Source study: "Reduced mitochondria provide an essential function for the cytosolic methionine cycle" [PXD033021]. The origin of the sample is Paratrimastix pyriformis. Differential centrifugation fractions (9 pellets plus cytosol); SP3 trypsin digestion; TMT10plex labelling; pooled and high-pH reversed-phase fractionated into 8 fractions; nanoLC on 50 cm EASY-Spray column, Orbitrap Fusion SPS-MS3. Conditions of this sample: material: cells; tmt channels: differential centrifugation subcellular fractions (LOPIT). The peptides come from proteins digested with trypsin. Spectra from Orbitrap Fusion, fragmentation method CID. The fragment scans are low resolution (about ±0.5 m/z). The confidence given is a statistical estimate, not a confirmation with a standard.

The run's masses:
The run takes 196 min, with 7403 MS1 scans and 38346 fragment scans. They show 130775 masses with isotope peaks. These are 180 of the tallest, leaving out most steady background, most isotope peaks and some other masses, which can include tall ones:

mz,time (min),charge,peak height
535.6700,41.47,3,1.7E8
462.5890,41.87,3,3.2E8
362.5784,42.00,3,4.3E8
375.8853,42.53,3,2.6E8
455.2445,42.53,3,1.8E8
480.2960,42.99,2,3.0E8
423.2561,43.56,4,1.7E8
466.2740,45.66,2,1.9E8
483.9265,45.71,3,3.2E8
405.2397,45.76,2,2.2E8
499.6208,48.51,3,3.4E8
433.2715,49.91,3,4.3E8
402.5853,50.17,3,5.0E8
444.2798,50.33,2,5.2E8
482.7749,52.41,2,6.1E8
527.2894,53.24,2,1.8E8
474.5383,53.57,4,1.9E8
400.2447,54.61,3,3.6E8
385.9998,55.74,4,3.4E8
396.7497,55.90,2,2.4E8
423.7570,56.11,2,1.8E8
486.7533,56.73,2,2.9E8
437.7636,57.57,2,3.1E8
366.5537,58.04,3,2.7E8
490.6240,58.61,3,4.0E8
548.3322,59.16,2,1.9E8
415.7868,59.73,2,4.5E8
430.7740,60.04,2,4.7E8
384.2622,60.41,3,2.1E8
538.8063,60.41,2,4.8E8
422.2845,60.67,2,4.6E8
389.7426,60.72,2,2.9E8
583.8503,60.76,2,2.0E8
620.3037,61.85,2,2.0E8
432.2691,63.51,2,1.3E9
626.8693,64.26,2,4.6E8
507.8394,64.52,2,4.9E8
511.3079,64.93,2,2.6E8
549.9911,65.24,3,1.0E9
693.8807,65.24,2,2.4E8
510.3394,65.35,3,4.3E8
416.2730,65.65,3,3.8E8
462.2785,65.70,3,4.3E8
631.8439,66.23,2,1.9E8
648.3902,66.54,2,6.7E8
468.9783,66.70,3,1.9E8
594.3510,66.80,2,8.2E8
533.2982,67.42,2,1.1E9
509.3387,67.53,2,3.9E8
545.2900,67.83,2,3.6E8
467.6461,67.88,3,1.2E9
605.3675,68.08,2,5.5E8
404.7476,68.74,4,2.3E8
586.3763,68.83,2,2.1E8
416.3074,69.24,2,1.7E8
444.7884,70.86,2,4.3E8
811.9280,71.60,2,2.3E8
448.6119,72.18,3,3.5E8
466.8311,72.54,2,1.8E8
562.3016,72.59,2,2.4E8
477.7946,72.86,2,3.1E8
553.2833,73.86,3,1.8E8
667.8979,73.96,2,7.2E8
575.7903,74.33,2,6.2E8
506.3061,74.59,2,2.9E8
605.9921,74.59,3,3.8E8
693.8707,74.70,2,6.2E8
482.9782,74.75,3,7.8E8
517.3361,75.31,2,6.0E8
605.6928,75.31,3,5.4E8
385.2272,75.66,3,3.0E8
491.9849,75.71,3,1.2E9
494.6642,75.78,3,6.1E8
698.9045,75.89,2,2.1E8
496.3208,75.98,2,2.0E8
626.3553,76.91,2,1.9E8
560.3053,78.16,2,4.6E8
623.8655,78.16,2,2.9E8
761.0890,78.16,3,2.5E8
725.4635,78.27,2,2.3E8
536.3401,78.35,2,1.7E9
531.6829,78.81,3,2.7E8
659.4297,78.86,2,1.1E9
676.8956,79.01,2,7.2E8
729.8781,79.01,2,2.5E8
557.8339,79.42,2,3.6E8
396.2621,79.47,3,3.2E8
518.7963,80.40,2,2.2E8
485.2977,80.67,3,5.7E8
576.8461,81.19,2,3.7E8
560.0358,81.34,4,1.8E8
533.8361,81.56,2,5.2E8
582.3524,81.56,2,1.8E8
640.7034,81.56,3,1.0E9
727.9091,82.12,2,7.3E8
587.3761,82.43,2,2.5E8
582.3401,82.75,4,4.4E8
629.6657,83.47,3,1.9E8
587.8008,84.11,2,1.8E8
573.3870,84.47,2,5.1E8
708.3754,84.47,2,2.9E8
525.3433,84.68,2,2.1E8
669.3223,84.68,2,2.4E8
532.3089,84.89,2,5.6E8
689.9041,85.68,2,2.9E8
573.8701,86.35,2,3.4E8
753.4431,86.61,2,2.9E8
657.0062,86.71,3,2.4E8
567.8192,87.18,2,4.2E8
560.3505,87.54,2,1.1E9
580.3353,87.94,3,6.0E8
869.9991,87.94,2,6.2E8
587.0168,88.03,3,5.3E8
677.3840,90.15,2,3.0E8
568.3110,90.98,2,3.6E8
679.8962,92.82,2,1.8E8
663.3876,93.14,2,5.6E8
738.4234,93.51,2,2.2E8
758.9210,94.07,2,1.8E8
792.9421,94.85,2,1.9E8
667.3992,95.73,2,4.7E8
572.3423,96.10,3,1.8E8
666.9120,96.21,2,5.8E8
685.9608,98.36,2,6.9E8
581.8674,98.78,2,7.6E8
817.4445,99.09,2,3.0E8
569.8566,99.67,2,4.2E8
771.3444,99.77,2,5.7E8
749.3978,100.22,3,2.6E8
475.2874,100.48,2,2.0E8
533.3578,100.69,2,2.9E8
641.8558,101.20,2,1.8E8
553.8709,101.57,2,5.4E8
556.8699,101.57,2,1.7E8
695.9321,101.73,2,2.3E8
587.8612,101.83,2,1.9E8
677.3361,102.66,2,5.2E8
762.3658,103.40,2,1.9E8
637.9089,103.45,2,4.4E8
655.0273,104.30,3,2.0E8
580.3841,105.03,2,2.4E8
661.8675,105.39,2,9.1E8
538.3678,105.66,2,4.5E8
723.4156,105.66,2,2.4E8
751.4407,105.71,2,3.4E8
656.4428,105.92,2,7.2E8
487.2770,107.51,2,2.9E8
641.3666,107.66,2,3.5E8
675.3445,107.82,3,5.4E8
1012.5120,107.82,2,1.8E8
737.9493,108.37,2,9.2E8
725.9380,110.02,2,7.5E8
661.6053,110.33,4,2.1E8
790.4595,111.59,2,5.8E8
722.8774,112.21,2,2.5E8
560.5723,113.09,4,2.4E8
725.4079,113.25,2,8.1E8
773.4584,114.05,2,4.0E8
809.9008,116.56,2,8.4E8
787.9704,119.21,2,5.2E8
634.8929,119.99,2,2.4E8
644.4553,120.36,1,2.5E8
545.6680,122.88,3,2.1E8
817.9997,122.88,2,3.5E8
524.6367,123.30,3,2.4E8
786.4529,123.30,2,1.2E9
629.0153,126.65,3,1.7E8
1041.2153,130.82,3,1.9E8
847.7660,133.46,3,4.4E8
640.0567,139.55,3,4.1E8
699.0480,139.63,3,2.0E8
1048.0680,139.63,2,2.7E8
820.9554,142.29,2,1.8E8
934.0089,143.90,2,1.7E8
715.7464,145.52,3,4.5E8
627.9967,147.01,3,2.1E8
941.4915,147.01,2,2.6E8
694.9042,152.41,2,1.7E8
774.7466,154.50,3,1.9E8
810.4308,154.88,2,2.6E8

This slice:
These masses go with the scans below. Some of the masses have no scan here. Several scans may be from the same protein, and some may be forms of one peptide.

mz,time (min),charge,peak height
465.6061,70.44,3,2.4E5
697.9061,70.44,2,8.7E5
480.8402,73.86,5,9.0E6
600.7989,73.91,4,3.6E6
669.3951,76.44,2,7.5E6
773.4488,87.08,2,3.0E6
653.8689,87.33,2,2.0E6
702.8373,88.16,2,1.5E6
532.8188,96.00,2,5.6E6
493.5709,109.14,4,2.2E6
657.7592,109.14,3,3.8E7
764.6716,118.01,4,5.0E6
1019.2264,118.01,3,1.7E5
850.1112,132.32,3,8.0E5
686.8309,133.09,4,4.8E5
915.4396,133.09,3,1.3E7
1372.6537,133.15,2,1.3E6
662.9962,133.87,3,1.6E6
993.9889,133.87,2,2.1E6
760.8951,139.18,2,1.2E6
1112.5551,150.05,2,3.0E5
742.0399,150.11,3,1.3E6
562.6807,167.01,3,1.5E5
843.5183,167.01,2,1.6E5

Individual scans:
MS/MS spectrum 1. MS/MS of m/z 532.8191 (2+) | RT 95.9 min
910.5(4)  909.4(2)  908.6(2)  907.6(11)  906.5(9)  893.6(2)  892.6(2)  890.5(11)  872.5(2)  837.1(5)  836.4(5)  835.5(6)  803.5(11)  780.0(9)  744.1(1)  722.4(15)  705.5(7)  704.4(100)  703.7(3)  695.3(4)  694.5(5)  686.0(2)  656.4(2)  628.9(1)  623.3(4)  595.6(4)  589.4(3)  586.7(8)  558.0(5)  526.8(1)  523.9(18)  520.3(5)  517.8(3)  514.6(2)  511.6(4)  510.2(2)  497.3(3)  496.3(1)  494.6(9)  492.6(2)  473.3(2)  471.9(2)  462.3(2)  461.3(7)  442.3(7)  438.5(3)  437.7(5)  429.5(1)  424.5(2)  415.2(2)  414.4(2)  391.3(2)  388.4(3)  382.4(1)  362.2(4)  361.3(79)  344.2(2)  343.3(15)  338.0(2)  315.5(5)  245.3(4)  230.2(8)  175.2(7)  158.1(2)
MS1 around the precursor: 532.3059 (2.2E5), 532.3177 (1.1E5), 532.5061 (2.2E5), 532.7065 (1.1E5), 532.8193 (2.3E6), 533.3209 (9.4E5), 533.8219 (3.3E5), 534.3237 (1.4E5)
Proposed peptide: (+229.16)-IVFDVSR, probability 99%
Matched peaks:
910.5(4)(none)  909.4(2)(none)  908.6(2)(none)  907.6(11)(none)  906.5(9)(none)  893.6(2)(none)  892.6(2)(none)  890.5(11)(b6)  872.5(2)(b6-H2O)  837.1(5)(none)  836.4(5)(none)  835.5(6)(none)  803.5(11)(b5)  780.0(9)(none)  744.1(1)(none)  722.4(15)(y6)  705.5(7)(b4 M+1)  704.4(100)(b4)  703.7(3)(none)  695.3(4)(none)  694.5(5)(none)  686.0(2)(none)  656.4(2)(none)  628.9(1)(none)  623.3(4)(y5)  595.6(4)(none)  589.4(3)(b3)  586.7(8)(none)  558.0(5)(none)  526.8(1)(none)  523.9(18)(precursor-H2O^2+)  520.3(5)(none)  517.8(3)(none)  514.6(2)(none)  511.6(4)(none)  510.2(2)(none)  497.3(3)(none)  496.3(1)(none)  494.6(9)(none)  492.6(2)(none)  473.3(2)(none)  471.9(2)(none)  462.3(2)(none)  461.3(7)(none)  442.3(7)(b2)  438.5(3)(none)  437.7(5)(none)  429.5(1)(none)  424.5(2)(none)  415.2(2)(none)  414.4(2)(none)  391.3(2)(none)  388.4(3)(none)  382.4(1)(none)  362.2(4)(y3 M+1)  361.3(79)(y3)  344.2(2)(none)  343.3(15)(b1)  338.0(2)(none)  315.5(5)(none)  245.3(4)(none)  230.2(8)(none)  175.2(7)(y1)  158.1(2)(none)

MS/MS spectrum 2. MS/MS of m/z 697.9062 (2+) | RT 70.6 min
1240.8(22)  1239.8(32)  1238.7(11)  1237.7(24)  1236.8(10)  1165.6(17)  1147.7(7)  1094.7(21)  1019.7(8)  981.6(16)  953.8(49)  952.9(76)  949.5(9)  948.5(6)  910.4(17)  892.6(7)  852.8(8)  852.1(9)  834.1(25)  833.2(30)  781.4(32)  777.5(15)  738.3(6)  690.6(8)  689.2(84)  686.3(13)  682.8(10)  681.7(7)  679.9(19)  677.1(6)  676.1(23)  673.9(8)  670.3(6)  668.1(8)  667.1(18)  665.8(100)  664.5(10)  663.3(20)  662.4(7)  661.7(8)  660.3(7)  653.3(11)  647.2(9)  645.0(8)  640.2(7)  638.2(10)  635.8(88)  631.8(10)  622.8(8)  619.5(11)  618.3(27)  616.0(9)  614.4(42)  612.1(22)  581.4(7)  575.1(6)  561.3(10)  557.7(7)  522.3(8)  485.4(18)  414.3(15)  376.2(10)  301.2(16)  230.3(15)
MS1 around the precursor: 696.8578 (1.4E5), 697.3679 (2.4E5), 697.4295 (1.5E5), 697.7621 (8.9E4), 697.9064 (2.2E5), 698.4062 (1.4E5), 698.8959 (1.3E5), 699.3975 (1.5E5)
Proposed peptide: (+229.16)-ALAEYGGQK(+229.16), probability 99%
Matched peaks:
1240.8(22)(none)  1239.8(32)(none)  1238.7(11)(none)  1237.7(24)(none)  1236.8(10)(none)  1165.6(17)(none)  1147.7(7)(none)  1094.7(21)(y8)  1019.7(8)(b8)  981.6(16)(y7)  953.8(49)(none)  952.9(76)(none)  949.5(9)(none)  948.5(6)(none)  910.4(17)(y6)  892.6(7)(y6-H2O)  852.8(8)(none)  852.1(9)(none)  834.1(25)(none)  833.2(30)(none)  781.4(32)(y5)  777.5(15)(b5)  738.3(6)(none)  690.6(8)(none)  689.2(84)(precursor-H2O^2+)  686.3(13)(none)  682.8(10)(none)  681.7(7)(none)  679.9(19)(none)  677.1(6)(none)  676.1(23)(none)  673.9(8)(none)  670.3(6)(none)  668.1(8)(none)  667.1(18)(none)  665.8(100)(none)  664.5(10)(none)  663.3(20)(none)  662.4(7)(none)  661.7(8)(none)  660.3(7)(none)  653.3(11)(none)  647.2(9)(none)  645.0(8)(none)  640.2(7)(none)  638.2(10)(none)  635.8(88)(none)  631.8(10)(none)  622.8(8)(none)  619.5(11)(y4 M+1)  618.3(27)(y4)  616.0(9)(none)  614.4(42)(b4)  612.1(22)(none)  581.4(7)(none)  575.1(6)(none)  561.3(10)(y3)  557.7(7)(none)  522.3(8)(none)  485.4(18)(b3)  414.3(15)(b2)  376.2(10)(y1)  301.2(16)(b1)  230.3(15)(none)

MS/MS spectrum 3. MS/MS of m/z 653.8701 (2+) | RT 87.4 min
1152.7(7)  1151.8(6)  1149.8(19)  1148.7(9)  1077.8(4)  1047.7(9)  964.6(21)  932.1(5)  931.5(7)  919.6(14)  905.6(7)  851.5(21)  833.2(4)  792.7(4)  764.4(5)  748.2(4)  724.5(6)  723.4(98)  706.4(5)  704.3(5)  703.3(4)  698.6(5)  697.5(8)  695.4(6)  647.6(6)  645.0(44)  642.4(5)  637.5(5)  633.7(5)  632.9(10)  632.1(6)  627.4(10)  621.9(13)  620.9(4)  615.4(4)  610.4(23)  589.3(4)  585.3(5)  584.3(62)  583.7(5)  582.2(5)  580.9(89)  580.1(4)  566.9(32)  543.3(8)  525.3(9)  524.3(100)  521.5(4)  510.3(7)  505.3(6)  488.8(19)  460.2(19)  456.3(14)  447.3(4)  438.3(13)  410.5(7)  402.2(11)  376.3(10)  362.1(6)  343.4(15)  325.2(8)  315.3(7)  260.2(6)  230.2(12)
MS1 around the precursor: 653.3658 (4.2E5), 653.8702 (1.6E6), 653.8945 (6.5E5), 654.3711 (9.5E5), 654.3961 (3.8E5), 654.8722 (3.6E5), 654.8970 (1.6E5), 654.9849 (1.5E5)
Proposed peptide: (+229.16)-GDAHLPVGALQ, probability 99%
Matched peaks:
1152.7(7)(none)  1151.8(6)(none)  1149.8(19)(none)  1148.7(9)(none)  1077.8(4)(none)  1047.7(9)(b9)  964.6(21)(none)  932.1(5)(none)  931.5(7)(none)  919.6(14)(b7)  905.6(7)(y9)  851.5(21)(none)  833.2(4)(none)  792.7(4)(none)  764.4(5)(none)  748.2(4)(none)  724.5(6)(b5 M+1)  723.4(98)(b5)  706.4(5)(none)  704.3(5)(none)  703.3(4)(none)  698.6(5)(y7 M+1)  697.5(8)(y7)  695.4(6)(none)  647.6(6)(none)  645.0(44)(precursor-H2O^2+)  642.4(5)(none)  637.5(5)(none)  633.7(5)(none)  632.9(10)(none)  632.1(6)(none)  627.4(10)(none)  621.9(13)(none)  620.9(4)(none)  615.4(4)(none)  610.4(23)(b4)  589.3(4)(none)  585.3(5)(y6 M+1)  584.3(62)(y6)  583.7(5)(none)  582.2(5)(none)  580.9(89)(b10^2+)  580.1(4)(none)  566.9(32)(none)  543.3(8)(none)  525.3(9)(none)  524.3(100)(b9^2+)  521.5(4)(none)  510.3(7)(none)  505.3(6)(none)  488.8(19)(b8^2+)  460.2(19)(b7^2+)  456.3(14)(none)  447.3(4)(none)  438.3(13)(none)  410.5(7)(none)  402.2(11)(b2)  376.3(10)(none)  362.1(6)(none)  343.4(15)(none)  325.2(8)(none)  315.3(7)(none)  260.2(6)(y2)  230.2(12)(none)

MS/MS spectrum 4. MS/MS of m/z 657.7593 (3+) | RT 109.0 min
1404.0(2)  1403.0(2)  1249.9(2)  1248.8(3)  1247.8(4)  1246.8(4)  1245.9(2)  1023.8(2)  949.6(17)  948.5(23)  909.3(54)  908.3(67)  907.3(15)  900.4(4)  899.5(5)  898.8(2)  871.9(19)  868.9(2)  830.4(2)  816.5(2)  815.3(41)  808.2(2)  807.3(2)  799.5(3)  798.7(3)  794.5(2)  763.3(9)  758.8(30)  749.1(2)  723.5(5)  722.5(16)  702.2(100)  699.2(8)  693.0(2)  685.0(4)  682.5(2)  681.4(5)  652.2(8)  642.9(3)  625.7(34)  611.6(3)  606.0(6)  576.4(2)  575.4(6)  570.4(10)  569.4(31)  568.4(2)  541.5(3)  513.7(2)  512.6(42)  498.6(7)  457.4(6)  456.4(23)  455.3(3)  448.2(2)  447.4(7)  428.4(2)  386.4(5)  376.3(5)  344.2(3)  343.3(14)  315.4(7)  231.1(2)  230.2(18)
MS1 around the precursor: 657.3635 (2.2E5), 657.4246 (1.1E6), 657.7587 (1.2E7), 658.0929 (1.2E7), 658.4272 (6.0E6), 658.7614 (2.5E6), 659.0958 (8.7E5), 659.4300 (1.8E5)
Proposed peptide: (+229.16)-ILLPK(+229.16)PEFQAK(+229.16), probability 99%
Matched peaks:
1404.0(2)(none)  1403.0(2)(none)  1249.9(2)(none)  1248.8(3)(none)  1247.8(4)(none)  1246.8(4)(none)  1245.9(2)(none)  1023.8(2)(b5)  949.6(17)(y6 M+1)  948.5(23)(y6)  909.3(54)(none)  908.3(67)(none)  907.3(15)(none)  900.4(4)(none)  899.5(5)(none)  898.8(2)(none)  871.9(19)(none)  868.9(2)(none)  830.4(2)(none)  816.5(2)(none)  815.3(41)(y10^2+)  808.2(2)(none)  807.3(2)(none)  799.5(3)(none)  798.7(3)(b10^2+)  794.5(2)(none)  763.3(9)(b9^2+)  758.8(30)(y9^2+)  749.1(2)(none)  723.5(5)(y4 M+1)  722.5(16)(y4)  702.2(100)(y8^2+)  699.2(8)(b8^2+)  693.0(2)(none)  685.0(4)(none)  682.5(2)(none)  681.4(5)(none)  652.2(8)(none)  642.9(3)(none)  625.7(34)(b7^2+)  611.6(3)(none)  606.0(6)(none)  576.4(2)(y3 M+1)  575.4(6)(y3)  570.4(10)(b3 M+1)  569.4(31)(b3)  568.4(2)(none)  541.5(3)(a3)  513.7(2)(none)  512.6(42)(b5^2+)  498.6(7)(none)  457.4(6)(b2 M+1)  456.4(23)(b2)  455.3(3)(none)  448.2(2)(y2 M+1)  447.4(7)(y2)  428.4(2)(a2)  386.4(5)(none)  376.3(5)(y1)  344.2(3)(none)  343.3(14)(b1)  315.4(7)(a1)  231.1(2)(none)  230.2(18)(none)

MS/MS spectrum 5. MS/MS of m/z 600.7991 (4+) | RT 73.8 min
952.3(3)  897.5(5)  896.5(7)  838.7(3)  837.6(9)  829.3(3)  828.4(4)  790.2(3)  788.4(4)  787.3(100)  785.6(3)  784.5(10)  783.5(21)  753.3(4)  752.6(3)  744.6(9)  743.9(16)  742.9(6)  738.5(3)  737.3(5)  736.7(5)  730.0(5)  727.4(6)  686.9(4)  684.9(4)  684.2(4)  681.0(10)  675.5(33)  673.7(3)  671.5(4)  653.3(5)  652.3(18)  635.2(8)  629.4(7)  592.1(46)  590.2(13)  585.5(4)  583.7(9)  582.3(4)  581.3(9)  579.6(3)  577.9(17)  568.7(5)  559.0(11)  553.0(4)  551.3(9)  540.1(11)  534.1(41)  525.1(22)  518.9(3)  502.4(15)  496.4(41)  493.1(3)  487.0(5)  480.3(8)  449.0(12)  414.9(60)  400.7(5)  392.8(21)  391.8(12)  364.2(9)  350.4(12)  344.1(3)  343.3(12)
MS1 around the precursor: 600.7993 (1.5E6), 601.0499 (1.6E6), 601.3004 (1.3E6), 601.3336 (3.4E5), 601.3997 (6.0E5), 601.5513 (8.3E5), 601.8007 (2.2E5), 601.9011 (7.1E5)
Proposed peptide: (+229.16)-EAC(+57.02)HTPEELAHLMATHPAR, probability 99%
Matched peaks:
952.3(3)(none)  897.5(5)(y8 M+1)  896.5(7)(y8)  838.7(3)(none)  837.6(9)(y15^2+)  829.3(3)(none)  828.4(4)(b5)  790.2(3)(none)  788.4(4)(none)  787.3(100)(y14^2+)  785.6(3)(none)  784.5(10)(y7 M+1)  783.5(21)(y7)  753.3(4)(none)  752.6(3)(none)  744.6(9)(none)  743.9(16)(b11-H2O^2+)  742.9(6)(none)  738.5(3)(none)  737.3(5)(none)  736.7(5)(none)  730.0(5)(none)  727.4(6)(b4)  686.9(4)(none)  684.9(4)(none)  684.2(4)(none)  681.0(10)(none)  675.5(33)(b10-H2O^2+ or y18-H2O^3+)  673.7(3)(none)  671.5(4)(none)  653.3(5)(y6 M+1)  652.3(18)(y6)  635.2(8)(none)  629.4(7)(none)  592.1(46)(b8^2+)  590.2(13)(b3)  585.5(4)(none)  583.7(9)(none)  582.3(4)(y5 M+1)  581.3(9)(y5)  579.6(3)(none)  577.9(17)(none)  568.7(5)(none)  559.0(11)(y15^3+)  553.0(4)(none)  551.3(9)(none)  540.1(11)(b12^3+)  534.1(41)(none)  525.1(22)(y14^3+)  518.9(3)(none)  502.4(15)(b11^3+)  496.4(41)(none)  493.1(3)(none)  487.0(5)(none)  480.3(8)(y4)  449.0(12)(y8^2+)  414.9(60)(b5^2+)  400.7(5)(none)  392.8(21)(none)  391.8(12)(none)  364.2(9)(b4^2+)  350.4(12)(none)  344.1(3)(none)  343.3(12)(y3)

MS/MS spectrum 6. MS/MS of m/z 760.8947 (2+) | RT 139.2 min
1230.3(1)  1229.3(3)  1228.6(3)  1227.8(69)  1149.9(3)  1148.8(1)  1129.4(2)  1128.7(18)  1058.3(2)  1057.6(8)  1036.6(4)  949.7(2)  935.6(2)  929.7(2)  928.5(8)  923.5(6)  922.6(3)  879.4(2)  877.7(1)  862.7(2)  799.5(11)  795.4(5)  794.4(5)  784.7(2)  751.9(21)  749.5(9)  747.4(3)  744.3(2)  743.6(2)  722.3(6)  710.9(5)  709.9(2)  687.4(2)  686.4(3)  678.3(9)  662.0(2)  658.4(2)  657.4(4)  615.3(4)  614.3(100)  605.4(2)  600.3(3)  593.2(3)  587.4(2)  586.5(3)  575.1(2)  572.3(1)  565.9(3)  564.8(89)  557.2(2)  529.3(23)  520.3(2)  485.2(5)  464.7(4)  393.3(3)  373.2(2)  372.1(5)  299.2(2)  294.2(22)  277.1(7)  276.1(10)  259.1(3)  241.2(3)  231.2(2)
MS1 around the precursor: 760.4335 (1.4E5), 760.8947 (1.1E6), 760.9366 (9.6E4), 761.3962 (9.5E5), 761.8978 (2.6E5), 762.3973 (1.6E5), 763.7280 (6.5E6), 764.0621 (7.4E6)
Proposed peptide: (+229.16)-DNINIEEAVQF, probability 99%
Matched peaks:
1230.3(1)(none)  1229.3(3)(none)  1228.6(3)(b9 M+1)  1227.8(69)(b9)  1149.9(3)(none)  1148.8(1)(none)  1129.4(2)(none)  1128.7(18)(b8)  1058.3(2)(none)  1057.6(8)(b7)  1036.6(4)(none)  949.7(2)(none)  935.6(2)(none)  929.7(2)(b6 M+1)  928.5(8)(b6)  923.5(6)(none)  922.6(3)(none)  879.4(2)(none)  877.7(1)(none)  862.7(2)(none)  799.5(11)(b5)  795.4(5)(none)  794.4(5)(none)  784.7(2)(none)  751.9(21)(precursor-H2O^2+)  749.5(9)(none)  747.4(3)(none)  744.3(2)(none)  743.6(2)(none)  722.3(6)(none)  710.9(5)(none)  709.9(2)(none)  687.4(2)(none)  686.4(3)(b4)  678.3(9)(none)  662.0(2)(none)  658.4(2)(none)  657.4(4)(none)  615.3(4)(none)  614.3(100)(none)  605.4(2)(none)  600.3(3)(none)  593.2(3)(none)  587.4(2)(none)  586.5(3)(none)  575.1(2)(none)  572.3(1)(none)  565.9(3)(none)  564.8(89)(none)  557.2(2)(none)  529.3(23)(none)  520.3(2)(none)  485.2(5)(none)  464.7(4)(none)  393.3(3)(y3)  373.2(2)(none)  372.1(5)(none)  299.2(2)(none)  294.2(22)(y2)  277.1(7)(none)  276.1(10)(y2-H2O)  259.1(3)(none)  241.2(3)(none)  231.2(2)(none)

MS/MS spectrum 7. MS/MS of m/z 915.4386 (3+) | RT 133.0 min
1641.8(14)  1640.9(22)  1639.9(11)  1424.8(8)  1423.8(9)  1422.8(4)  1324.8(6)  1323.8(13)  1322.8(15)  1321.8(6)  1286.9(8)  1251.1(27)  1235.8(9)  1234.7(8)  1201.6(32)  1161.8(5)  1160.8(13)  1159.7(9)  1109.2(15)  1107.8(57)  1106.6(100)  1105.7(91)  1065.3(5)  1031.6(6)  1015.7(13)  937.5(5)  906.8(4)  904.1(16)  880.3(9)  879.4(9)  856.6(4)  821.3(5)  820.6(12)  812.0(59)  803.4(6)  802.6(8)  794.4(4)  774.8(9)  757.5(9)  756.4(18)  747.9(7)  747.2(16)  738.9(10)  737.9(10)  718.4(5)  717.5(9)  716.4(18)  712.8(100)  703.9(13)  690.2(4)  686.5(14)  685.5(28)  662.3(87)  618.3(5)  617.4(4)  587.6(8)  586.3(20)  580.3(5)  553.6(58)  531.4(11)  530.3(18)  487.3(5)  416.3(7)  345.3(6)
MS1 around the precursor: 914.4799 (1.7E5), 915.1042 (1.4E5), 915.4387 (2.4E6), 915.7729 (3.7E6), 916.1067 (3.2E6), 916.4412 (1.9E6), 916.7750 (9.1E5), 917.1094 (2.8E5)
Proposed peptide: (+229.16)-WAVVAC(+57.02)DQYTSEPEYWNAVAR, probability 99%
Matched peaks:
1641.8(14)(none)  1640.9(22)(none)  1639.9(11)(b12)  1424.8(8)(b10 M+1)  1423.8(9)(b10)  1422.8(4)(y12)  1324.8(6)(none)  1323.8(13)(none)  1322.8(15)(none)  1321.8(6)(y11)  1286.9(8)(none)  1251.1(27)(none)  1235.8(9)(none)  1234.7(8)(y10)  1201.6(32)(none)  1161.8(5)(none)  1160.8(13)(none)  1159.7(9)(b8)  1109.2(15)(none)  1107.8(57)(none)  1106.6(100)(none)  1105.7(91)(y9)  1065.3(5)(none)  1031.6(6)(b7)  1015.7(13)(none)  937.5(5)(none)  906.8(4)(none)  904.1(16)(none)  880.3(9)(none)  879.4(9)(y7)  856.6(4)(none)  821.3(5)(none)  820.6(12)(b12^2+)  812.0(59)(none)  803.4(6)(none)  802.6(8)(none)  794.4(4)(none)  774.8(9)(none)  757.5(9)(none)  756.4(18)(none)  747.9(7)(none)  747.2(16)(none)  738.9(10)(none)  737.9(10)(none)  718.4(5)(none)  717.5(9)(y6 M+1)  716.4(18)(y6)  712.8(100)(b10^2+)  703.9(13)(none)  690.2(4)(none)  686.5(14)(b4 M+1)  685.5(28)(b4)  662.3(87)(none)  618.3(5)(none)  617.4(4)(none)  587.6(8)(none)  586.3(20)(b3)  580.3(5)(b8^2+)  553.6(58)(y9^2+)  531.4(11)(none)  530.3(18)(y5)  487.3(5)(b2)  416.3(7)(none)  345.3(6)(y3)

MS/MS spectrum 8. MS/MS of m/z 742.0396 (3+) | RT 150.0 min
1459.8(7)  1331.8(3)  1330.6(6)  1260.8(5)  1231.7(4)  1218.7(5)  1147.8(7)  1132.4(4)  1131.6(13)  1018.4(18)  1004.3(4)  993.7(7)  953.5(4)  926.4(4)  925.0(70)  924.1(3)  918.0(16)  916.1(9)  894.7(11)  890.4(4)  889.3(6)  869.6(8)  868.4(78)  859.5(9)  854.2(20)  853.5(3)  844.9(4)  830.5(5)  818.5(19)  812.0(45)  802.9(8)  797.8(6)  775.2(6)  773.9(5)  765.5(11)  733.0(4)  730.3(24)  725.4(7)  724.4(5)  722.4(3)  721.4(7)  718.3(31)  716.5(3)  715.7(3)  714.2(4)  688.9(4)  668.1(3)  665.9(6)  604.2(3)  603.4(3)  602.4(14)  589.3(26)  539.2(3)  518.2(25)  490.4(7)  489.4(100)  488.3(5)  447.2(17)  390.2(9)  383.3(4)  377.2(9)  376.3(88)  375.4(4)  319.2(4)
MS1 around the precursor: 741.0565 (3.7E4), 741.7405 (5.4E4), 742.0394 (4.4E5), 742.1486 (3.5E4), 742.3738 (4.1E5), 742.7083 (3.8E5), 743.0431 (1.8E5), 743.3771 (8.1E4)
Proposed peptide: (+42.01)-M(+15.99)EAGAAEGDNQVVEYLLK(+229.16), probability 99%
Matched peaks:
1459.8(7)(none)  1331.8(3)(none)  1330.6(6)(b13)  1260.8(5)(none)  1231.7(4)(none)  1218.7(5)(none)  1147.8(7)(none)  1132.4(4)(b11)  1131.6(13)(none)  1018.4(18)(y17^2+)  1004.3(4)(b10)  993.7(7)(y6)  953.5(4)(y16^2+)  926.4(4)(none)  925.0(70)(b17^2+)  924.1(3)(none)  918.0(16)(y15^2+)  916.1(9)(b17-H2O^2+)  894.7(11)(y5)  890.4(4)(b9)  889.3(6)(none)  869.6(8)(none)  868.4(78)(b16^2+)  859.5(9)(b16-H2O^2+)  854.2(20)(y13^2+)  853.5(3)(none)  844.9(4)(none)  830.5(5)(none)  818.5(19)(y12^2+)  812.0(45)(b15^2+)  802.9(8)(b15-H2O^2+)  797.8(6)(none)  775.2(6)(b8)  773.9(5)(none)  765.5(11)(y4)  733.0(4)(none)  730.3(24)(b14^2+)  725.4(7)(y10^2+)  724.4(5)(none)  722.4(3)(none)  721.4(7)(b14-H2O^2+)  718.3(31)(b7)  716.5(3)(none)  715.7(3)(none)  714.2(4)(none)  688.9(4)(none)  668.1(3)(y9^2+)  665.9(6)(b13^2+)  604.2(3)(none)  603.4(3)(y3 M+1)  602.4(14)(y3)  589.3(26)(b6)  539.2(3)(none)  518.2(25)(b5)  490.4(7)(y2 M+1)  489.4(100)(y2)  488.3(5)(none)  447.2(17)(b4)  390.2(9)(b3)  383.3(4)(y4^2+)  377.2(9)(y1 M+1)  376.3(88)(y1)  375.4(4)(none)  319.2(4)(b2)

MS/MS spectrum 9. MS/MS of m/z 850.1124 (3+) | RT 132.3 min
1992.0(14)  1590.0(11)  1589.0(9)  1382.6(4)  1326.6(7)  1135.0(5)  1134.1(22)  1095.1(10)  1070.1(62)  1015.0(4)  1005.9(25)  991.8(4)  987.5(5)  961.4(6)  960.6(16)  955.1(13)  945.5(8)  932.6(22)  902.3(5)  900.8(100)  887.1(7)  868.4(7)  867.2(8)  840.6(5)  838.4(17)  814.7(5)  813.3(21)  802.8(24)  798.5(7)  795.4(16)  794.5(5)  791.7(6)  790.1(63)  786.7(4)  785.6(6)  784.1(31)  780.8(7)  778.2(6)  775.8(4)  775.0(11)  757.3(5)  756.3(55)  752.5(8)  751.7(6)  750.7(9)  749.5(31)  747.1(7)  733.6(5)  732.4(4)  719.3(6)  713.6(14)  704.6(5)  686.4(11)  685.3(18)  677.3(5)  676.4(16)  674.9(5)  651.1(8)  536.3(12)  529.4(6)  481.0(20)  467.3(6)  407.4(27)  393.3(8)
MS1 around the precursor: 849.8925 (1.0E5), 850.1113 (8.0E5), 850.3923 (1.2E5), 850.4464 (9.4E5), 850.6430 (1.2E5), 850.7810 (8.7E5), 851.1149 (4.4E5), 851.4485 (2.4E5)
Proposed peptide: no peptide assigned

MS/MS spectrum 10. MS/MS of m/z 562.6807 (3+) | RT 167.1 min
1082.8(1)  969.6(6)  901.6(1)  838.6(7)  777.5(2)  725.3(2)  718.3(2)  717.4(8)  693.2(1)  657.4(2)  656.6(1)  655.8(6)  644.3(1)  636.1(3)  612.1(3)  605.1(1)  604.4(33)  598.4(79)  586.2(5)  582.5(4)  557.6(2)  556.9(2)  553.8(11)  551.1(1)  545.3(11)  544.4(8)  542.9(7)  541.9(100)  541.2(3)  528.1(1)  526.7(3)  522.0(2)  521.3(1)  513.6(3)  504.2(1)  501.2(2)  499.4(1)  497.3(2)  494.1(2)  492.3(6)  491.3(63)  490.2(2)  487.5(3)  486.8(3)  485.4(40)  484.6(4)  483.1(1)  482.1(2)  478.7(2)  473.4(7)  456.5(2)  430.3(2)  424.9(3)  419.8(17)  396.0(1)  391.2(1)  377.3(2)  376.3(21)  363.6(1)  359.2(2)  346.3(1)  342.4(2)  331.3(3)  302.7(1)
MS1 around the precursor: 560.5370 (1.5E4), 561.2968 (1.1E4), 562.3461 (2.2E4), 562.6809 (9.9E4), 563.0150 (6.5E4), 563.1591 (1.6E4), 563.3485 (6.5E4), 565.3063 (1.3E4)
Proposed peptide: (+229.16)-APVDLLMLLDK(+229.16), probability 99%
Matched peaks:
1082.8(1)(none)  969.6(6)(b7)  901.6(1)(none)  838.6(7)(b6)  777.5(2)(none)  725.3(2)(none)  718.3(2)(y4 M+1)  717.4(8)(y4)  693.2(1)(none)  657.4(2)(none)  656.6(1)(none)  655.8(6)(b10^2+)  644.3(1)(none)  636.1(3)(none)  612.1(3)(none)  605.1(1)(none)  604.4(33)(y3)  598.4(79)(b9^2+)  586.2(5)(none)  582.5(4)(none)  557.6(2)(none)  556.9(2)(none)  553.8(11)(none)  551.1(1)(none)  545.3(11)(none)  544.4(8)(none)  542.9(7)(none)  541.9(100)(b8^2+)  541.2(3)(none)  528.1(1)(none)  526.7(3)(none)  522.0(2)(none)  521.3(1)(none)  513.6(3)(none)  504.2(1)(none)  501.2(2)(none)  499.4(1)(none)  497.3(2)(b3)  494.1(2)(none)  492.3(6)(y2 M+1)  491.3(63)(y2)  490.2(2)(none)  487.5(3)(none)  486.8(3)(none)  485.4(40)(b7^2+)  484.6(4)(none)  483.1(1)(none)  482.1(2)(none)  478.7(2)(none)  473.4(7)(y2-H2O)  456.5(2)(none)  430.3(2)(none)  424.9(3)(y5^2+)  419.8(17)(b6^2+)  396.0(1)(none)  391.2(1)(none)  377.3(2)(y1 M+1)  376.3(21)(y1)  363.6(1)(none)  359.2(2)(none)  346.3(1)(none)  342.4(2)(none)  331.3(3)(none)  302.7(1)(none)

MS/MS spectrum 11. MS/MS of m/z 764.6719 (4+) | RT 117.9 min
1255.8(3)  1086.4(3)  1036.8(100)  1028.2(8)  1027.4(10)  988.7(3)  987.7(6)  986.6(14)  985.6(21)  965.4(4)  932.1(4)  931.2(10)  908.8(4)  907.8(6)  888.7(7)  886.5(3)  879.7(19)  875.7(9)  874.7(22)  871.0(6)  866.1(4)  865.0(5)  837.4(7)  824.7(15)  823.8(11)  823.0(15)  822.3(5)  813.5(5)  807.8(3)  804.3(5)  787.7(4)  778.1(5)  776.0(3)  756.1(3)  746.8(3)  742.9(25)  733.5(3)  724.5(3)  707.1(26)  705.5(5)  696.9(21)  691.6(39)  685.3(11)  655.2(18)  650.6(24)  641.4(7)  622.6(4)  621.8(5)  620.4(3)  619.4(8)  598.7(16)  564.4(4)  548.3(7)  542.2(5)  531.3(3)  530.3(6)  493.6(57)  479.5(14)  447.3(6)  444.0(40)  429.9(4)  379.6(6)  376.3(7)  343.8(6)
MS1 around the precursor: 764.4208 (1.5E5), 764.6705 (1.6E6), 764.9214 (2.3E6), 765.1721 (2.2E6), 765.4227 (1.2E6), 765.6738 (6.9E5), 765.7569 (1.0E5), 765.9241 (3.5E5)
Proposed peptide: (+229.16)-YHVGAEVPLLTYAIGDGNHSLATAK(+229.16), probability 99%
Matched peaks:
1255.8(3)(none)  1086.4(3)(none)  1036.8(100)(none)  1028.2(8)(none)  1027.4(10)(none)  988.7(3)(none)  987.7(6)(none)  986.6(14)(b7 M+1)  985.6(21)(b7)  965.4(4)(none)  932.1(4)(none)  931.2(10)(y16^2+)  908.8(4)(none)  907.8(6)(none)  888.7(7)(none)  886.5(3)(b6)  879.7(19)(none)  875.7(9)(none)  874.7(22)(y15^2+)  871.0(6)(none)  866.1(4)(none)  865.0(5)(none)  837.4(7)(none)  824.7(15)(none)  823.8(11)(none)  823.0(15)(none)  822.3(5)(none)  813.5(5)(none)  807.8(3)(none)  804.3(5)(none)  787.7(4)(none)  778.1(5)(none)  776.0(3)(none)  756.1(3)(none)  746.8(3)(none)  742.9(25)(y13^2+)  733.5(3)(none)  724.5(3)(none)  707.1(26)(y12^2+)  705.5(5)(none)  696.9(21)(none)  691.6(39)(none)  685.3(11)(none)  655.2(18)(b10^2+)  650.6(24)(y11^2+)  641.4(7)(none)  622.6(4)(none)  621.8(5)(none)  620.4(3)(y4 M+1)  619.4(8)(y4)  598.7(16)(b9^2+)  564.4(4)(none)  548.3(7)(y3)  542.2(5)(none)  531.3(3)(none)  530.3(6)(none)  493.6(57)(b7^2+)  479.5(14)(none)  447.3(6)(y2)  444.0(40)(b6^2+)  429.9(4)(none)  379.6(6)(none)  376.3(7)(y1)  343.8(6)(none)

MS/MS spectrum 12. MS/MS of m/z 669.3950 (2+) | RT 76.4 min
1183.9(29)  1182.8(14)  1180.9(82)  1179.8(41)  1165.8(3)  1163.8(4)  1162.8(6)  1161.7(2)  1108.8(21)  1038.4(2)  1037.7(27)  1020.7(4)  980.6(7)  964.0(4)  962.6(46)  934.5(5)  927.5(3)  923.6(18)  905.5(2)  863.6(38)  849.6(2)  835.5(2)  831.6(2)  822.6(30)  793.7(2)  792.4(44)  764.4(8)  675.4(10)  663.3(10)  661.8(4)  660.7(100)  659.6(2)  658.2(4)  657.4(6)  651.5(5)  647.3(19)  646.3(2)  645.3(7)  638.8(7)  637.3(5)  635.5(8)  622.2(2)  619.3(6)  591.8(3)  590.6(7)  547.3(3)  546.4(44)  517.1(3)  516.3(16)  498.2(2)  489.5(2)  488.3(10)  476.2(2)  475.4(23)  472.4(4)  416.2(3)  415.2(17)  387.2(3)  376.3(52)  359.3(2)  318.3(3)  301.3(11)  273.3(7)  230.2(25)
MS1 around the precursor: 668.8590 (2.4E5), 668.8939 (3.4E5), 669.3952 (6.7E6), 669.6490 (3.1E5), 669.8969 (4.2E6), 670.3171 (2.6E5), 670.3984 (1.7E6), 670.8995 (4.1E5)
Proposed peptide: (+229.16)-ANTFEAVK(+229.16), probability 99%
Matched peaks:
1183.9(29)(none)  1182.8(14)(none)  1180.9(82)(none)  1179.8(41)(none)  1165.8(3)(none)  1163.8(4)(none)  1162.8(6)(none)  1161.7(2)(none)  1108.8(21)(none)  1038.4(2)(none)  1037.7(27)(y7)  1020.7(4)(none)  980.6(7)(none)  964.0(4)(none)  962.6(46)(b7)  934.5(5)(none)  927.5(3)(none)  923.6(18)(y6)  905.5(2)(y6-H2O)  863.6(38)(b6)  849.6(2)(none)  835.5(2)(a6)  831.6(2)(none)  822.6(30)(y5)  793.7(2)(none)  792.4(44)(b5)  764.4(8)(none)  675.4(10)(y4)  663.3(10)(b4)  661.8(4)(none)  660.7(100)(precursor-H2O^2+)  659.6(2)(none)  658.2(4)(none)  657.4(6)(y4-H2O)  651.5(5)(none)  647.3(19)(none)  646.3(2)(b4-H2O M+1)  645.3(7)(b4-H2O)  638.8(7)(none)  637.3(5)(none)  635.5(8)(a4)  622.2(2)(none)  619.3(6)(none)  591.8(3)(none)  590.6(7)(none)  547.3(3)(y3 M+1)  546.4(44)(y3)  517.1(3)(none)  516.3(16)(b3)  498.2(2)(b3-H2O)  489.5(2)(none)  488.3(10)(a3)  476.2(2)(y2 M+1)  475.4(23)(y2)  472.4(4)(none)  416.2(3)(b2 M+1)  415.2(17)(b2)  387.2(3)(none)  376.3(52)(y1)  359.3(2)(y1-NH3)  318.3(3)(none)  301.3(11)(b1)  273.3(7)(a1)  230.2(25)(none)

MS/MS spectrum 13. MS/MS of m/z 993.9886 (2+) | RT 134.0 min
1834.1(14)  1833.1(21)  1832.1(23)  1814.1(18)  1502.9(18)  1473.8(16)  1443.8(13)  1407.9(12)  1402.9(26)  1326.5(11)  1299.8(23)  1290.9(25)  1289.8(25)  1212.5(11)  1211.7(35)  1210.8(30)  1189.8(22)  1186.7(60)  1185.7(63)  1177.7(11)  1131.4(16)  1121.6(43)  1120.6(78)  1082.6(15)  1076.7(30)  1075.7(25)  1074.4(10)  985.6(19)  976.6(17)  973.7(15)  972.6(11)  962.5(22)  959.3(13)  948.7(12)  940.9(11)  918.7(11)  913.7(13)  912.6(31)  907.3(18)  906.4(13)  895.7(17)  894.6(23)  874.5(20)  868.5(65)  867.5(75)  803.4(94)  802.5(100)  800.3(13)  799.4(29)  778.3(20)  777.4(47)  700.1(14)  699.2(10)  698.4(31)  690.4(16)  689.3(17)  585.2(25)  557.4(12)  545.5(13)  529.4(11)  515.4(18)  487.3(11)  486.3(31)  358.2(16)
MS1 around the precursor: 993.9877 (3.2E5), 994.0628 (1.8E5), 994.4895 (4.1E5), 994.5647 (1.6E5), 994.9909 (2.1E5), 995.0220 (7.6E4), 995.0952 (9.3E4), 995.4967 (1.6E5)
Proposed peptide: (+229.16)-EGVFDEVDGMVYIER, probability 90%
Matched peaks:
1834.1(14)(none)  1833.1(21)(none)  1832.1(23)(none)  1814.1(18)(none)  1502.9(18)(none)  1473.8(16)(none)  1443.8(13)(none)  1407.9(12)(b11)  1402.9(26)(none)  1326.5(11)(none)  1299.8(23)(none)  1290.9(25)(none)  1289.8(25)(none)  1212.5(11)(none)  1211.7(35)(none)  1210.8(30)(y10)  1189.8(22)(none)  1186.7(60)(none)  1185.7(63)(none)  1177.7(11)(b9)  1131.4(16)(none)  1121.6(43)(b8 M+1)  1120.6(78)(b8)  1082.6(15)(none)  1076.7(30)(none)  1075.7(25)(none)  1074.4(10)(none)  985.6(19)(none)  976.6(17)(none)  973.7(15)(none)  972.6(11)(none)  962.5(22)(none)  959.3(13)(none)  948.7(12)(none)  940.9(11)(none)  918.7(11)(none)  913.7(13)(none)  912.6(31)(none)  907.3(18)(none)  906.4(13)(b6)  895.7(17)(none)  894.6(23)(none)  874.5(20)(none)  868.5(65)(none)  867.5(75)(y7)  803.4(94)(none)  802.5(100)(none)  800.3(13)(none)  799.4(29)(none)  778.3(20)(b5 M+1)  777.4(47)(b5)  700.1(14)(none)  699.2(10)(none)  698.4(31)(none)  690.4(16)(none)  689.3(17)(none)  585.2(25)(none)  557.4(12)(none)  545.5(13)(none)  529.4(11)(none)  515.4(18)(b3)  487.3(11)(none)  486.3(31)(none)  358.2(16)(none)

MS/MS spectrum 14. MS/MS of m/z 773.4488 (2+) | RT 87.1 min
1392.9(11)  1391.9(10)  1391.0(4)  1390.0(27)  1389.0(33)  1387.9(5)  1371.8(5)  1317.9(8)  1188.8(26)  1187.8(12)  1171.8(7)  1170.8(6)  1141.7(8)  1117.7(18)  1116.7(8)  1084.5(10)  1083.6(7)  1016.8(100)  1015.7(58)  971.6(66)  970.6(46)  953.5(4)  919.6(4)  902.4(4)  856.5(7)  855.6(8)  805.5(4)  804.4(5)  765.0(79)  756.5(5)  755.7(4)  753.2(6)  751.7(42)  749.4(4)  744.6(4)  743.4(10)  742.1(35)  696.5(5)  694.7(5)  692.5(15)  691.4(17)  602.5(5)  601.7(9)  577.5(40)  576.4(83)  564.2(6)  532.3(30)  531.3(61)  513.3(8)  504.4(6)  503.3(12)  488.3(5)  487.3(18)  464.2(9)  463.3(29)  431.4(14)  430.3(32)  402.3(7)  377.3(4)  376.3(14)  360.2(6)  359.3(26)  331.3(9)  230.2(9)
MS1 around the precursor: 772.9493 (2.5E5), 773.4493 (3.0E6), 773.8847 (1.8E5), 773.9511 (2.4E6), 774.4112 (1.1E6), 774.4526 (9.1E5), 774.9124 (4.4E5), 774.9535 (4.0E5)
Proposed peptide: (+229.16)-EATPNIDISK(+229.16), probability 99%
Matched peaks:
1392.9(11)(none)  1391.9(10)(none)  1391.0(4)(none)  1390.0(27)(none)  1389.0(33)(none)  1387.9(5)(none)  1371.8(5)(none)  1317.9(8)(none)  1188.8(26)(none)  1187.8(12)(y9)  1171.8(7)(none)  1170.8(6)(none)  1141.7(8)(none)  1117.7(18)(none)  1116.7(8)(y8)  1084.5(10)(none)  1083.6(7)(b8)  1016.8(100)(none)  1015.7(58)(y7)  971.6(66)(none)  970.6(46)(b7)  953.5(4)(b7-NH3)  919.6(4)(none)  902.4(4)(none)  856.5(7)(none)  855.6(8)(b6)  805.5(4)(none)  804.4(5)(none)  765.0(79)(none)  756.5(5)(none)  755.7(4)(none)  753.2(6)(none)  751.7(42)(none)  749.4(4)(none)  744.6(4)(none)  743.4(10)(none)  742.1(35)(none)  696.5(5)(none)  694.7(5)(none)  692.5(15)(none)  691.4(17)(y4)  602.5(5)(none)  601.7(9)(none)  577.5(40)(y3 M+1)  576.4(83)(y3)  564.2(6)(none)  532.3(30)(none)  531.3(61)(b3)  513.3(8)(b3-H2O)  504.4(6)(none)  503.3(12)(a3)  488.3(5)(none)  487.3(18)(none)  464.2(9)(y2 M+1)  463.3(29)(y2)  431.4(14)(none)  430.3(32)(b2)  402.3(7)(a2)  377.3(4)(y1 M+1)  376.3(14)(y1)  360.2(6)(b1 M+1)  359.3(26)(b1)  331.3(9)(a1)  230.2(9)(none)

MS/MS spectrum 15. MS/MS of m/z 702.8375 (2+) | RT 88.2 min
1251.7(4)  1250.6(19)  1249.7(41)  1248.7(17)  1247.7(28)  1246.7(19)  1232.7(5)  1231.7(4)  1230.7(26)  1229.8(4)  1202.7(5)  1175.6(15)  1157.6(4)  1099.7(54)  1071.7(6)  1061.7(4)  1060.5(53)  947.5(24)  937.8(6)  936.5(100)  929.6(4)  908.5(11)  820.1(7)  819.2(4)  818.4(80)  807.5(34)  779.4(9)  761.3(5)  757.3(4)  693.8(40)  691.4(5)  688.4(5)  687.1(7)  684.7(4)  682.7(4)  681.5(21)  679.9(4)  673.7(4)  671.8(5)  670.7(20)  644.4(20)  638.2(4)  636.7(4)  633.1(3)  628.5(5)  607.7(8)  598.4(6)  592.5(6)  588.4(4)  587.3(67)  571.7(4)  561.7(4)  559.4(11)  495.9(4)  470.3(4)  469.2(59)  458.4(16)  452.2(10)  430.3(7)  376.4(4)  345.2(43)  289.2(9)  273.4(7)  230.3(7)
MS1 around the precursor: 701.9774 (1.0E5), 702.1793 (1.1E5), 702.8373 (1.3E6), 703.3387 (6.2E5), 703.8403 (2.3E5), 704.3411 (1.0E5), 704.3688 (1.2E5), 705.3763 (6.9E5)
Proposed peptide: (+229.16)-DLEGYEYMR, probability 99%
Matched peaks:
1251.7(4)(none)  1250.6(19)(none)  1249.7(41)(none)  1248.7(17)(none)  1247.7(28)(none)  1246.7(19)(none)  1232.7(5)(none)  1231.7(4)(b8 M+1)  1230.7(26)(b8)  1229.8(4)(none)  1202.7(5)(a8)  1175.6(15)(none)  1157.6(4)(none)  1099.7(54)(b7)  1071.7(6)(none)  1061.7(4)(y8 M+1)  1060.5(53)(y8)  947.5(24)(y7)  937.8(6)(none)  936.5(100)(b6)  929.6(4)(y7-H2O)  908.5(11)(a6)  820.1(7)(none)  819.2(4)(y6 M+1)  818.4(80)(y6)  807.5(34)(b5)  779.4(9)(a5)  761.3(5)(none)  757.3(4)(none)  693.8(40)(precursor-H2O^2+)  691.4(5)(none)  688.4(5)(none)  687.1(7)(none)  684.7(4)(none)  682.7(4)(none)  681.5(21)(none)  679.9(4)(none)  673.7(4)(none)  671.8(5)(none)  670.7(20)(none)  644.4(20)(b4)  638.2(4)(none)  636.7(4)(none)  633.1(3)(none)  628.5(5)(none)  607.7(8)(none)  598.4(6)(y4)  592.5(6)(none)  588.4(4)(b3 M+1)  587.3(67)(b3)  571.7(4)(none)  561.7(4)(none)  559.4(11)(a3)  495.9(4)(none)  470.3(4)(y3 M+1)  469.2(59)(y3)  458.4(16)(b2)  452.2(10)(y3-NH3)  430.3(7)(a2)  376.4(4)(none)  345.2(43)(b1)  289.2(9)(y2-NH3)  273.4(7)(none)  230.3(7)(none)

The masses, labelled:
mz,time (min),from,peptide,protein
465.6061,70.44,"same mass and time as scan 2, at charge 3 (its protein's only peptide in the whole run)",(+229.16)-ALAEYGGQK(+229.16),DNA polymerase epsilon catalytic subunit (A0ABQ8UNM0) (rests on one peptide)
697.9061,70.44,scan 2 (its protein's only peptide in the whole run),(+229.16)-ALAEYGGQK(+229.16),DNA polymerase epsilon catalytic subunit (A0ABQ8UNM0) (rests on one peptide)
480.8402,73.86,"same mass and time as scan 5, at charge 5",(+229.16)-EAC(+57.02)HTPEELAHLMATHPAR,Bifunctional protein FolD (A0ABQ8UHG2)
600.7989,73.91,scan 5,(+229.16)-EAC(+57.02)HTPEELAHLMATHPAR,Bifunctional protein FolD (A0ABQ8UHG2)
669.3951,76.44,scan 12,(+229.16)-ANTFEAVK(+229.16),Ras-related protein Rab (A0ABQ8UNR5)
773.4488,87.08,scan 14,(+229.16)-EATPNIDISK(+229.16),Ras-related protein Rab (A0ABQ8UNR5)
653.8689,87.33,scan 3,(+229.16)-GDAHLPVGALQ,Bifunctional protein FolD (A0ABQ8UHG2)
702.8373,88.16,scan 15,(+229.16)-DLEGYEYMR,Bifunctional protein FolD (A0ABQ8UHG2)
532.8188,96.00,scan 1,(+229.16)-IVFDVSR,Ras-related protein Rab (A0ABQ8UNR5)
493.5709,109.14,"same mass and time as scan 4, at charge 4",(+229.16)-ILLPK(+229.16)PEFQAK(+229.16),Bifunctional protein FolD (A0ABQ8UHG2)
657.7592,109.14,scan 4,(+229.16)-ILLPK(+229.16)PEFQAK(+229.16),Bifunctional protein FolD (A0ABQ8UHG2)
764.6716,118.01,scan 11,(+229.16)-YHVGAEVPLLTYAIGDGNHSLATAK(+229.16),Bifunctional protein FolD (A0ABQ8UHG2)
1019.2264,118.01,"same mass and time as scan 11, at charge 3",(+229.16)-YHVGAEVPLLTYAIGDGNHSLATAK(+229.16),Bifunctional protein FolD (A0ABQ8UHG2)
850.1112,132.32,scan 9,not assigned,-
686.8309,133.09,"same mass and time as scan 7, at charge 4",(+229.16)-WAVVAC(+57.02)DQYTSEPEYWNAVAR,Bifunctional protein FolD (A0ABQ8UHG2)
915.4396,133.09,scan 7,(+229.16)-WAVVAC(+57.02)DQYTSEPEYWNAVAR,Bifunctional protein FolD (A0ABQ8UHG2)
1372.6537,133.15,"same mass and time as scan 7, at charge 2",(+229.16)-WAVVAC(+57.02)DQYTSEPEYWNAVAR,Bifunctional protein FolD (A0ABQ8UHG2)
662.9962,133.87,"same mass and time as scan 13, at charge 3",(+229.16)-EGVFDEVDGMVYIER,Bifunctional protein FolD (A0ABQ8UHG2)
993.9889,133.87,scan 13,(+229.16)-EGVFDEVDGMVYIER,Bifunctional protein FolD (A0ABQ8UHG2)
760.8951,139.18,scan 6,(+229.16)-DNINIEEAVQF,Ras-related protein Rab (A0ABQ8UNR5)
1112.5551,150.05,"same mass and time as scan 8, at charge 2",(+42.01)-M(+15.99)EAGAAEGDNQVVEYLLK(+229.16),Ras-related protein Rab (A0ABQ8UNR5)
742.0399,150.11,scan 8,(+42.01)-M(+15.99)EAGAAEGDNQVVEYLLK(+229.16),Ras-related protein Rab (A0ABQ8UNR5)
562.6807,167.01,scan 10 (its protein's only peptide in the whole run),(+229.16)-APVDLLMLLDK(+229.16),VWFA domain-containing protein (A0ABQ8UX80) (rests on one peptide)
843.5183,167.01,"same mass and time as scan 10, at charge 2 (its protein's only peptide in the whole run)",(+229.16)-APVDLLMLLDK(+229.16),VWFA domain-containing protein (A0ABQ8UX80) (rests on one peptide)

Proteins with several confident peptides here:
- Scans 1, 6, 8, 12 and 14: 5 peptides of Ras-related protein Rab (PAPYR_3083, A0ABQ8UNR5). These scans cover residues 1-18, 95-109, 169-179 and 199-208 of its 224 residues.
- Scans 3, 4, 5, 7, 11, 13 and 15: 7 peptides of Bifunctional protein FolD (PAPYR_7243, A0ABQ8UHG2). These scans cover residues 15-46, 86-100, 116-124, 230-254, 262-280 and 366-376 of its 457 residues.